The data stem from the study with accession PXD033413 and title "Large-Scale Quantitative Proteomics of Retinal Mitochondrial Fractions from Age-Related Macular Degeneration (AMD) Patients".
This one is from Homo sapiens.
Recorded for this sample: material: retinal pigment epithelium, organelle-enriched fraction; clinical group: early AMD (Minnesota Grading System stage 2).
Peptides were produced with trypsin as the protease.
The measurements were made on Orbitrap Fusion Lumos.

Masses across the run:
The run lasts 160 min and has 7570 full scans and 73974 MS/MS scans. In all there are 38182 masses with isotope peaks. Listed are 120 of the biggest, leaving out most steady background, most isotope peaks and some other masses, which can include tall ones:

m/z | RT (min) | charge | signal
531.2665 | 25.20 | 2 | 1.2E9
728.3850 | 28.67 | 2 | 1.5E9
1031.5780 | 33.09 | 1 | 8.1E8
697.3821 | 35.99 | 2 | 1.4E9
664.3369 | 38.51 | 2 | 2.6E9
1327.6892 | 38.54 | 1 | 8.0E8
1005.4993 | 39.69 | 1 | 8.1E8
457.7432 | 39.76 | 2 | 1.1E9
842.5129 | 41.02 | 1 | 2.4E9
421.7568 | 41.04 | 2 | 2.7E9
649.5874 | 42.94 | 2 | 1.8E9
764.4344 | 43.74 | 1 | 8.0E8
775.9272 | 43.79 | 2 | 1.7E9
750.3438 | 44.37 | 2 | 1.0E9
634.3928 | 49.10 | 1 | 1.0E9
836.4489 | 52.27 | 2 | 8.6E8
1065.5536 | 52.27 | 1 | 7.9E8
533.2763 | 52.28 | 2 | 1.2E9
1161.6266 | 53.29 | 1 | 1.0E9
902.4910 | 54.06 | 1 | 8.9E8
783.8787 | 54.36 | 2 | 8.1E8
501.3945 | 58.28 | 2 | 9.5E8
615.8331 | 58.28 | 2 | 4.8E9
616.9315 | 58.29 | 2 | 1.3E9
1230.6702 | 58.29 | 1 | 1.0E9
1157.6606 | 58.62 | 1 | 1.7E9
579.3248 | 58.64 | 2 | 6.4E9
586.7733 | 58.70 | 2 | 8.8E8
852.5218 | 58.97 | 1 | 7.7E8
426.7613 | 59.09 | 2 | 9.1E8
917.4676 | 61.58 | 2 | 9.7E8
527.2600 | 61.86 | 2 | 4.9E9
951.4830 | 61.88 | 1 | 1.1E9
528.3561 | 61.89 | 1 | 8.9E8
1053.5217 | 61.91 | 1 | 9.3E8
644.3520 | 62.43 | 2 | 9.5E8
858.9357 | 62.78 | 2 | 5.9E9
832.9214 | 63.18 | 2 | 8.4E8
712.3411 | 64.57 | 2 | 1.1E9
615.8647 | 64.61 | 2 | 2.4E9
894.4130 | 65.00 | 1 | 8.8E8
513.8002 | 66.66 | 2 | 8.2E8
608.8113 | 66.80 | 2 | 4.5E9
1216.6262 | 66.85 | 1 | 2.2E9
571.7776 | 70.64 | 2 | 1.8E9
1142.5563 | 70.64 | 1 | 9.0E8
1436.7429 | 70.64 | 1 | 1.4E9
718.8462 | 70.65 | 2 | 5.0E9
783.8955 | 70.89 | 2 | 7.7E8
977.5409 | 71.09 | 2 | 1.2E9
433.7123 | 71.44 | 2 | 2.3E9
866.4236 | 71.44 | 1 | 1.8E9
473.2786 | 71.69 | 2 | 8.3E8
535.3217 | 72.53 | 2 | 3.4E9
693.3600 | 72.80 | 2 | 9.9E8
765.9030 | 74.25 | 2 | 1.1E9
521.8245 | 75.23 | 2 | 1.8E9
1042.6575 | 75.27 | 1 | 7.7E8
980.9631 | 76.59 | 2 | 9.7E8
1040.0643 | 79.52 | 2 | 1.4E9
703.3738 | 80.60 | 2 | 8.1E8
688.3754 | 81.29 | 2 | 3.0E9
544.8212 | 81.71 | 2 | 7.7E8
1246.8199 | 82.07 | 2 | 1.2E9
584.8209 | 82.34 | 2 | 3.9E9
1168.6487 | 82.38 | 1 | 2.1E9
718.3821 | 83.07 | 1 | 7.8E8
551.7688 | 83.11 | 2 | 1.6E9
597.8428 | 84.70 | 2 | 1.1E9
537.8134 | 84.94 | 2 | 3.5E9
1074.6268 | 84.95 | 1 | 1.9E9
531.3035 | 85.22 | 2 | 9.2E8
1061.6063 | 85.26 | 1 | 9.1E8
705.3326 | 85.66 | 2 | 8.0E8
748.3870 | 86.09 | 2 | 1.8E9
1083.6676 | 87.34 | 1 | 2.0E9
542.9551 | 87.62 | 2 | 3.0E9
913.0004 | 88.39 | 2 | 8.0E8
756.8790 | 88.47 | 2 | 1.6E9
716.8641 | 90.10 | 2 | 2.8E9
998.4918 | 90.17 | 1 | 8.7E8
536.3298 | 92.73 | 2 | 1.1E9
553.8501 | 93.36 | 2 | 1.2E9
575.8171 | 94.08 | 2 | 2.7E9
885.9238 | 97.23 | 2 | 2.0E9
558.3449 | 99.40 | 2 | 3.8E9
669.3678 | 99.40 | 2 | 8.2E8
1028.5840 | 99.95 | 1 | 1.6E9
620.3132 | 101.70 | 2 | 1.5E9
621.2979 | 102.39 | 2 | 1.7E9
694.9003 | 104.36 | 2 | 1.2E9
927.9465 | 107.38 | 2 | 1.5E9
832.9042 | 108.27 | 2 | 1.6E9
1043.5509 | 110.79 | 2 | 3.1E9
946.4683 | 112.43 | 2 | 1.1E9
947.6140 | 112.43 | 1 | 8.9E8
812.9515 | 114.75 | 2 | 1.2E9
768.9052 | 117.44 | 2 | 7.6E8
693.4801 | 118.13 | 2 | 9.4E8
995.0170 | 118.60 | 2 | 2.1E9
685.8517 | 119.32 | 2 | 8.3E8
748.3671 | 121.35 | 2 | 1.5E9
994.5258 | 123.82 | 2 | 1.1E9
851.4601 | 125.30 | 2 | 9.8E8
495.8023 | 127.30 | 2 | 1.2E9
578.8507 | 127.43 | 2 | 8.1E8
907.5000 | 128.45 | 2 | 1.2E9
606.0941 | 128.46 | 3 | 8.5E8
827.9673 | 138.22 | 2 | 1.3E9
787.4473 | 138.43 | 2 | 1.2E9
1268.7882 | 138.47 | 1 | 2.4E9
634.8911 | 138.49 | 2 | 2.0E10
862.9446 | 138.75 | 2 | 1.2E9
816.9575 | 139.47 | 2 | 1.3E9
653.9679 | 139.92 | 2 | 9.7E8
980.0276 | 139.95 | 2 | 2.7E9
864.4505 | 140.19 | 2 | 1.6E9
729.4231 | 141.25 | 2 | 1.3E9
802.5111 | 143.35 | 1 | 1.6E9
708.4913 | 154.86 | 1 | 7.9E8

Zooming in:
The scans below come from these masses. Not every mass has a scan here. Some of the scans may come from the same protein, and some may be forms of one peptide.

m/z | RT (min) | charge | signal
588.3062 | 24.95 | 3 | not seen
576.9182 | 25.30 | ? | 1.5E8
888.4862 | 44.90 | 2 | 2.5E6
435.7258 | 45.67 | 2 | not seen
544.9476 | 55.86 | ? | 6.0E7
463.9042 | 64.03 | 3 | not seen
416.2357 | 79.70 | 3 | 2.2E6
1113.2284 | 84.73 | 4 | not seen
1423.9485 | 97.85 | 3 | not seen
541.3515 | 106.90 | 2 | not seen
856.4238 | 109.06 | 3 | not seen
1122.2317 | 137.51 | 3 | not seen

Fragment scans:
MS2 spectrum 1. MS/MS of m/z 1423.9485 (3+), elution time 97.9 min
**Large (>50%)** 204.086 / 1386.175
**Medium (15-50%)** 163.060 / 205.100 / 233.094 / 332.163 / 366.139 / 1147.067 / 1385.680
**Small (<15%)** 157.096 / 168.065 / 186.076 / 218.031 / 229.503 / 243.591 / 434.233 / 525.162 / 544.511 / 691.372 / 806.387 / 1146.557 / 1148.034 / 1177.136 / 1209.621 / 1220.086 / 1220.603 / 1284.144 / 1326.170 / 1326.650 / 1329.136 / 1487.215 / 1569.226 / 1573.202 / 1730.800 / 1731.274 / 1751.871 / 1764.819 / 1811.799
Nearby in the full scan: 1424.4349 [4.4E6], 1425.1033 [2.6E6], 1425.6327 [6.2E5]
Fragment ions: {"Y1²⁺+i": 1386.175, "HexNAc oxonium": 204.086, "Y1²⁺": 1385.680, "b2": 233.094, "b3": 332.163, "a2": 205.100, "HexHexNAc oxonium": 366.139, "Y2²⁺": 1487.215, "y6": 691.372, "HexNAc-H2O oxonium": 186.076, "Y0²⁺": 1284.144, "HexNAc-2H2O oxonium": 168.065, "b7": 806.387, "y4": 434.233}
Best match: TMVFPVMYLN(HexNAc2Hex8)ESVHIDKETASR (very likely, 90%)

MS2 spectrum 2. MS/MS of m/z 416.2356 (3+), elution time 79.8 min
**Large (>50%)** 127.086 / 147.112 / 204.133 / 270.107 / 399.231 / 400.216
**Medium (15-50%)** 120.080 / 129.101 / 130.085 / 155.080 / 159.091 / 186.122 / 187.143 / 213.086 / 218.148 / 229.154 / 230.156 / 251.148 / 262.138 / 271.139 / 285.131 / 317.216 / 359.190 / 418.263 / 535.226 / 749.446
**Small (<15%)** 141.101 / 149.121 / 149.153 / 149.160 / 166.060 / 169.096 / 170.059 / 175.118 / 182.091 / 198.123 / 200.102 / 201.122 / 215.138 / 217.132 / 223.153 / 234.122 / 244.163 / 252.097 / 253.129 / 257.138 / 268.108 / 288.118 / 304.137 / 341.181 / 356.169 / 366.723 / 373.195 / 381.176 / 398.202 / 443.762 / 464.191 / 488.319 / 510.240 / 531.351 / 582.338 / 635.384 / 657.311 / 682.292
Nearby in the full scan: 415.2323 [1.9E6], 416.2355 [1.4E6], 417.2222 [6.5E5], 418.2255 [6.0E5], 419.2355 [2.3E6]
Fragment ions: {"y2": 204.133, "y1": 147.112, "y1-H2O": 129.101, "a2": 186.122, "imm. F": 120.080, "y4": 418.263, "y3": 317.216, "y1-NH3": 130.085, "y7": 749.446, "internal FHA": 356.169, "y8²⁺": 443.762, "y4-NH3²⁺": 201.122, "y5": 531.351}
Best match: NVFHAFITIGK (near certain, 99%)

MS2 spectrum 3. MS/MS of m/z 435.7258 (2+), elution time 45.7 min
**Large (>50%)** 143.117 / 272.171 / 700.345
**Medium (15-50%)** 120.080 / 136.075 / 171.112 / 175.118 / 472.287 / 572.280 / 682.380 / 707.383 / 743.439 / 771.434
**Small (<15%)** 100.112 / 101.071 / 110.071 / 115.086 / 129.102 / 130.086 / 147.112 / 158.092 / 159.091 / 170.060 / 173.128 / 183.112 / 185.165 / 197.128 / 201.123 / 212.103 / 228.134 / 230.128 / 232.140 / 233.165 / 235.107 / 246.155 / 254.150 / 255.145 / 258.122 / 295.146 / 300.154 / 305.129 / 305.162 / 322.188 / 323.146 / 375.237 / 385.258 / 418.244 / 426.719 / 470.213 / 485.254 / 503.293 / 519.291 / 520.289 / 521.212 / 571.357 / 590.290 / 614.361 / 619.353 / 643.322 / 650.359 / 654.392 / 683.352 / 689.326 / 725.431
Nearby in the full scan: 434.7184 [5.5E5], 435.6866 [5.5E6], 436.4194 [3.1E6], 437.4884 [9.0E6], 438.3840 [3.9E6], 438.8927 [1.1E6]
Fragment ions: {"a2": 143.117, "y6": 700.345, "y1": 175.118, "imm. Y": 136.075, "b2": 171.112, "imm. F": 120.080, "y4": 572.280, "y1-NH3": 158.092, "b3": 228.134, "y5": 643.322, "y2-NH3": 305.162, "precursor-H2O²⁺": 426.719, "y3": 485.254, "y2": 322.188}
Best match: GIGASYFR (near certain, 99%)

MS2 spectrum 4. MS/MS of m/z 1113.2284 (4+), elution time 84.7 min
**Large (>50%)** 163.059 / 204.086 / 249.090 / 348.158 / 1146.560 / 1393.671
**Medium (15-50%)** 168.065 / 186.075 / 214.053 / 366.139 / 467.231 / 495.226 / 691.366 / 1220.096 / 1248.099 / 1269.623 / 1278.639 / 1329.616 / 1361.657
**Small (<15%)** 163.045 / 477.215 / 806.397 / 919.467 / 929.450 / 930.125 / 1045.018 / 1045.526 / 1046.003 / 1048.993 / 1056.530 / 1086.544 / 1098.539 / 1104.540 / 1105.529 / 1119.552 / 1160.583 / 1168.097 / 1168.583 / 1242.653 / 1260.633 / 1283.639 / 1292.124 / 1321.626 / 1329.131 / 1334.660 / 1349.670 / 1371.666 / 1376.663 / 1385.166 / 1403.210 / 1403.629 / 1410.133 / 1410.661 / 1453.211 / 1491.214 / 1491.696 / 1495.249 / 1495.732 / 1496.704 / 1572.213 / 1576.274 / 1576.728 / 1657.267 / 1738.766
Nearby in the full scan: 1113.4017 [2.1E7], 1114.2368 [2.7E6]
Fragment ions: {"HexNAc oxonium": 204.086, "b3": 348.158, "b2": 249.090, "Y1²⁺": 1393.671, "HexHexNAc oxonium": 366.139, "b4": 495.226, "HexNAc-2H2O oxonium": 168.065, "a4": 467.231, "HexNAc-H2O oxonium": 186.075, "y6": 691.366, "y12": 1371.666, "Y0²⁺": 1292.124, "y18²⁺+i": 1045.526, "Y4²⁺": 1657.267, "y9": 1056.530, "Y1³⁺": 929.450, "b12-H2O": 1410.661, "b9": 1098.539, "y20²⁺": 1168.097, "y7": 806.397, "y8": 919.467, "y18²⁺": 1045.018, "y11": 1242.653, "b4-H2O": 477.215}
Best match: TM(ox)VFPVMYLN(HexNAc2Hex9)ESVHIDKETASR as its M+2 isotope (very likely, 90%)

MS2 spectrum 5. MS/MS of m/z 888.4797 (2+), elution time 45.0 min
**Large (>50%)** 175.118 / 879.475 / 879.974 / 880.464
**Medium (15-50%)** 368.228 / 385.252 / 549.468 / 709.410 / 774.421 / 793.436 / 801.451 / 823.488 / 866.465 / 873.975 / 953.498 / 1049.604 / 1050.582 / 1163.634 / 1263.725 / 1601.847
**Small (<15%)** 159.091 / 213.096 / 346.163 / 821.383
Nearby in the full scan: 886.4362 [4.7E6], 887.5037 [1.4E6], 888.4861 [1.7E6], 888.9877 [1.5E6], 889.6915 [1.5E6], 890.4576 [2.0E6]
Fragment ions: {"precursor-NH3²⁺": 879.974, "y1": 175.118, "precursor-H2O²⁺": 879.475, "y7": 823.488, "b15": 1601.847, "y11-NH3": 1263.725, "b11": 1163.634, "y9-NH3": 1049.604, "y14²⁺": 801.451, "y3-NH3": 368.228, "y12²⁺": 709.410, "b9": 953.498, "y3": 385.252}
Best match: SSPSHTISRPIPMPIR (very likely, 90%)

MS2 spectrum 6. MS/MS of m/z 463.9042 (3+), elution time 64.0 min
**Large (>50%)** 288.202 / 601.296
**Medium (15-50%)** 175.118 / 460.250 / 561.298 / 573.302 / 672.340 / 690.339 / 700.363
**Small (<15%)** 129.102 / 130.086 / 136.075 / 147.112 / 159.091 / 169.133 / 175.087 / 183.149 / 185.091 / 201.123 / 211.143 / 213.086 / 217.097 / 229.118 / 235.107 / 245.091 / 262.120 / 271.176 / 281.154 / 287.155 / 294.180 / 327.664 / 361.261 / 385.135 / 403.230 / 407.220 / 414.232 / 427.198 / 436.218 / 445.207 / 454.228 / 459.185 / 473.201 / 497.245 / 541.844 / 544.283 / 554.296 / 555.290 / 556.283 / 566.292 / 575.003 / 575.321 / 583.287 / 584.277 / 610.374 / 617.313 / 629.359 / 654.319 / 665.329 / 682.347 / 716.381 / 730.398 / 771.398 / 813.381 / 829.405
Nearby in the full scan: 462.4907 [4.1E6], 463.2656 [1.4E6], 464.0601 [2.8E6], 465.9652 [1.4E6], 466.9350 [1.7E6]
Fragment ions: {"y2": 288.202, "b5": 601.296, "y5": 561.298, "y6": 690.339, "a5": 573.302, "y4": 460.250, "b6": 700.363, "y1": 175.118, "b4-H2O": 436.218, "b4": 454.228, "y3": 403.230, "b7": 829.405, "internal LD(-h2o)DF": 473.201, "b5-H2O": 583.287, "y2-NH3": 271.176, "internal D(-h2o)DFV": 459.185, "y5²⁺": 281.154, "internal VE-CO": 201.123, "internal VE": 229.118, "y7-H2O": 771.398}
Best match: KLD(-h2o)DFVETGDIR (toss-up, 45%) / KLDD(-h2o)FVETGDIR (toss-up, 45%)

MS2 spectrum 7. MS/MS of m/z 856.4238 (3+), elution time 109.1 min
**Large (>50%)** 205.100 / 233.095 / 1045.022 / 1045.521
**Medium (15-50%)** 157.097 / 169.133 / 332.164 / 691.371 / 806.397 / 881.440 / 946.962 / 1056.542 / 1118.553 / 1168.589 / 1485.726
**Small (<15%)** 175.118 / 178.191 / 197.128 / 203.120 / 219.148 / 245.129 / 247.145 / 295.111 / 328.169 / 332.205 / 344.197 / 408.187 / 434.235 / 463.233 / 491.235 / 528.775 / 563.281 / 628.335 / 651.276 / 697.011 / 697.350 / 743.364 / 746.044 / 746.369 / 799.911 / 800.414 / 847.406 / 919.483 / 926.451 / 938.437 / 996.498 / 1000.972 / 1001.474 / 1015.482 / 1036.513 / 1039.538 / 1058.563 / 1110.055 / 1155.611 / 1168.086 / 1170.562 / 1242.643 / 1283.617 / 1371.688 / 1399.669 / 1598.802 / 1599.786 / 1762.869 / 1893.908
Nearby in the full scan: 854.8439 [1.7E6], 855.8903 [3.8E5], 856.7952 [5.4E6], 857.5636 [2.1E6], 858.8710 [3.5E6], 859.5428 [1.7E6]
Fragment ions: {"y18²⁺+i": 1045.521, "b2": 233.095, "y18²⁺": 1045.022, "a2": 205.100, "b3": 332.164, "y16²⁺": 946.962, "y9": 1056.542, "y13": 1485.726, "y19²⁺": 1118.553, "b15²⁺": 881.440, "y6": 691.371, "internal PV-CO": 169.133, "b7": 806.397, "y20²⁺+i": 1168.589, "y11": 1242.643, "internal PV": 197.128, "y18-NH3²⁺": 1036.513, "y8": 919.483, "internal PVM": 328.169, "y14²⁺+i": 800.414, "y10": 1155.611, "y17²⁺": 996.498, "y13²⁺": 743.364, "y14²⁺": 799.911, "internal VF-CO": 219.148, "y14": 1598.802, "internal PVMY": 491.235, "y19³⁺": 746.044, "y4": 434.235, "y12": 1371.688, "y20²⁺": 1168.086, "y5": 563.281, "internal VFP": 344.197, "y16-NH3²⁺": 938.437, "internal MY": 295.111, "y1": 175.118, "internal FP": 245.129, "internal VF": 247.145, "y9²⁺": 528.775, "y19-NH3²⁺": 1110.055}
Best match: TMVFPVMYLNESVHIDKETASR (near certain, 99%)

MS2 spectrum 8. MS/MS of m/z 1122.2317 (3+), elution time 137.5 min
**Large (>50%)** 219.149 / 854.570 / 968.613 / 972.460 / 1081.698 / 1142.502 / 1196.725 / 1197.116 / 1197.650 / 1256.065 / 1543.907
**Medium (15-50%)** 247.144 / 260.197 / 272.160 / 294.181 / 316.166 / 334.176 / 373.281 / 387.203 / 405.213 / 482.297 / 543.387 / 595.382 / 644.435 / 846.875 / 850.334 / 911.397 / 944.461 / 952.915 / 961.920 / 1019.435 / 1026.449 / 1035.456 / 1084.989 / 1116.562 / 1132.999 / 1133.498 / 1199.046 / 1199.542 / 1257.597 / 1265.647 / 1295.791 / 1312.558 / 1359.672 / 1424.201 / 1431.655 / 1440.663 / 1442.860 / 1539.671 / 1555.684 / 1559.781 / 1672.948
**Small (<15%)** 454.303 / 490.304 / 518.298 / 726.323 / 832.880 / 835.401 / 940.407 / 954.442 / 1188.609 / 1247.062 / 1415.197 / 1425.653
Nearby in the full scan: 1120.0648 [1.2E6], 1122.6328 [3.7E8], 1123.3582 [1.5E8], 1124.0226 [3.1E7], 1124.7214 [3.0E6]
Fragment ions: {"y8": 854.570, "a2": 219.149, "y11": 1196.725, "b22²⁺": 1256.065, "b20²⁺": 1142.502, "y9": 968.613, "b9": 972.460, "y14": 1543.907, "y21²⁺": 1197.116, "y10": 1081.698, "b4-H2O": 387.203, "b2": 247.144, "y12": 1295.791, "b16²⁺": 911.397, "y2": 260.197, "y3": 373.281, "y5": 543.387, "b21²⁺+i": 1199.542, "b17²⁺": 961.920, "y13": 1442.860, "b14": 1555.684, "b4": 405.213, "y6": 644.435, "b20-H2O²⁺": 1133.498, "b13": 1440.663, "b3": 334.176, "y24²⁺": 1359.672, "y25²⁺": 1424.201, "b19²⁺": 1084.989, "b3-H2O": 316.166, "a9": 944.461, "b17-H2O²⁺": 952.915, "b15²⁺": 846.875, "b18²⁺": 1035.456, "internal PLTGI": 482.297, "b21²⁺": 1199.046, "internal PLTGII": 595.382, "b18-H2O²⁺": 1026.449, "y28²⁺": 1559.781, "precursor-NH3³⁺": 1116.562, "internal SAI": 272.160, "y15": 1672.948, "y22²⁺": 1265.647, "b26-NH3²⁺": 1431.655, "b22-H2O²⁺": 1247.062, "b8": 835.401, "y21-NH3²⁺": 1188.609, "b5": 518.298, "y25-H2O²⁺": 1415.197, "b9-H2O": 954.442, "a5": 490.304}
Best match: FVSAIEGMHPNQEDHETFVDINPLTGIILK (near certain, 99%)

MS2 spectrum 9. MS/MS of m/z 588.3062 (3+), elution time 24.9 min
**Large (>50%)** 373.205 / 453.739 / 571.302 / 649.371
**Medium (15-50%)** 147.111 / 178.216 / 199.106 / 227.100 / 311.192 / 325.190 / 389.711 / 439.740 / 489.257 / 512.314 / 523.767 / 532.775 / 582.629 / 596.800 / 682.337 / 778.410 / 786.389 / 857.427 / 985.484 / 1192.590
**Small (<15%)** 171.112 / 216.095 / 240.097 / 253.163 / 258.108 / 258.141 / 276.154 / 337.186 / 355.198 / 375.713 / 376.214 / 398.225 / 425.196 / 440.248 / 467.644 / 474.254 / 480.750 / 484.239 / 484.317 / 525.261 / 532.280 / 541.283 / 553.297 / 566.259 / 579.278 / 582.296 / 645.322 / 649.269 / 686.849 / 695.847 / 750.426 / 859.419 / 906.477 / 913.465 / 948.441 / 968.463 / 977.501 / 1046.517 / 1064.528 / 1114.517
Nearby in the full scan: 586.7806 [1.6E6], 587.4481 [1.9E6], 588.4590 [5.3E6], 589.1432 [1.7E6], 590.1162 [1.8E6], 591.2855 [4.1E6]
Fragment ions: {"y3": 373.205, "b7²⁺": 453.739, "b5": 649.371, "y5": 571.302, "b6²⁺": 389.711, "b8²⁺": 489.257, "y8": 857.427, "b10²⁺": 596.800, "precursor-NH3³⁺": 582.629, "y7": 786.389, "b5²⁺": 325.190, "b9²⁺": 532.775, "b6": 778.410, "b4": 512.314, "y1": 147.111, "b10": 1192.590, "internal PE": 227.100, "internal PT": 199.106, "b9-H2O²⁺": 523.767, "y6-NH3": 682.337, "y9": 985.484, "precursor-H2O³⁺": 582.296, "y5-H2O": 553.297, "y9-NH3": 968.463, "b12-H2O²⁺": 686.849, "b12²⁺": 695.847, "y3-H2O": 355.198, "y9-H2O²⁺": 484.239, "b8": 977.501, "b9-H2O": 1046.517, "y2": 276.154, "b7": 906.477, "b9": 1064.528, "a4": 484.317, "y2-H2O": 258.141, "y10": 1114.517, "b8-NH3²⁺": 480.750, "b11²⁺": 645.322, "internal EQ-H2O": 240.097, "b2-NH3": 253.163, "internal EQ": 258.108, "internal PTPE": 425.196, "internal SQ": 216.095, "y4": 474.254, "internal PT-CO": 171.112}
Best match: LRLEHEQASQPTPEK (near certain, 99%)

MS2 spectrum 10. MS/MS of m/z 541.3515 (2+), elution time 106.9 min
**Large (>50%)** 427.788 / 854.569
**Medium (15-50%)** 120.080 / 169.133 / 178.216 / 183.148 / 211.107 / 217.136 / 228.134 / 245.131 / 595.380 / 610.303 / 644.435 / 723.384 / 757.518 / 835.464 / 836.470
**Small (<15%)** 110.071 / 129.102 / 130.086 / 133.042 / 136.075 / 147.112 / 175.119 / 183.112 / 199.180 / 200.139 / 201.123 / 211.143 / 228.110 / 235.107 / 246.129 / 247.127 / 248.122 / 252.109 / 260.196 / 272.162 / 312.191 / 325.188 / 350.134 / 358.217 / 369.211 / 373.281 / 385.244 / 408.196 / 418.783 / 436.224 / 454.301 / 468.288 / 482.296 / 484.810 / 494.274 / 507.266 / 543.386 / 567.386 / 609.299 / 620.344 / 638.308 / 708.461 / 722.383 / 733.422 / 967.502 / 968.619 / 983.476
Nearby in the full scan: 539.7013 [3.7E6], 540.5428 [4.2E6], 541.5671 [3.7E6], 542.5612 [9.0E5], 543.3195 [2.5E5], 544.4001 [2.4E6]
Compared with scan 8, this peptide measures about 2282.98 Da lighter. Recurring here: that scan's y2, y3, y5, y6, y8 and y9.
Fragment ions: {"y8": 854.569, "y8²⁺": 427.788, "y6": 644.435, "b2": 228.134, "internal PL-CO": 183.148, "y7": 757.518, "b2-NH3": 211.107, "internal PLTGII": 595.380, "internal PLTGI": 482.296, "y1": 147.112, "a2": 200.139, "y8-H2O²⁺": 418.783, "internal PL": 211.143, "y1-H2O": 129.102, "y5": 543.386, "y2": 260.196, "y3": 373.281, "y9²⁺": 484.810, "internal PLT": 312.191, "internal PLTG": 369.211, "y1-NH3": 130.086, "y9": 968.619, "b3": 325.188, "internal LTGI": 385.244, "internal LTG": 272.162}
Best match: INPLTGIILK (near certain, 99%)

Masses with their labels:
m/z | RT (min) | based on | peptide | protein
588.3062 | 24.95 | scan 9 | LRLEHEQASQPTPEK | DTNA (or a close relative)
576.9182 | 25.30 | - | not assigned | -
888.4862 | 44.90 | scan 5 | SSPSHTISRPIPMPIR | DTNA
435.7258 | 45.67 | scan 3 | GIGASYFR | SLC25A35
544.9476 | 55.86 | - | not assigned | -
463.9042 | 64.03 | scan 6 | KLD(-h2o)DFVETGDIR (site uncertain) | SCARB2
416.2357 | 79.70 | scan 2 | NVFHAFITIGK | SLC25A35
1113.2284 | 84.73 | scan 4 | TM(ox)VFPVMYLN(HexNAc2Hex9)ESVHIDKETASR as its M+2 isotope | SCARB2
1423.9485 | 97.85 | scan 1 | TMVFPVMYLN(HexNAc2Hex8)ESVHIDKETASR | SCARB2
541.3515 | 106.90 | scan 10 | INPLTGIILK | SCARB2
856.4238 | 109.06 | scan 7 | TMVFPVMYLNESVHIDKETASR | SCARB2
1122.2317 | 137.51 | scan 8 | FVSAIEGMHPNQEDHETFVDINPLTGIILK | SCARB2

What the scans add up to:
- Scans 1, 4, 6, 7, 8 and 10: 4 peptides of Lysosome membrane protein 2 (SCARB2, Q14108). These scans cover residues 349-378 and 391-424 of its 478 residues.
- Scans 2 and 3: 2 peptides of Solute carrier family 25 member 35 (SLC25A35, Q3KQZ1). These scans cover residues 45-55 and 269-276 of its 300 residues.
- Scans 5 and 9: 2 peptides of Dystrobrevin alpha (DTNA, Q9Y4J8). These scans cover residues 493-507 and 563-578 of its 743 residues. 1 of the peptides could also come from a close relative.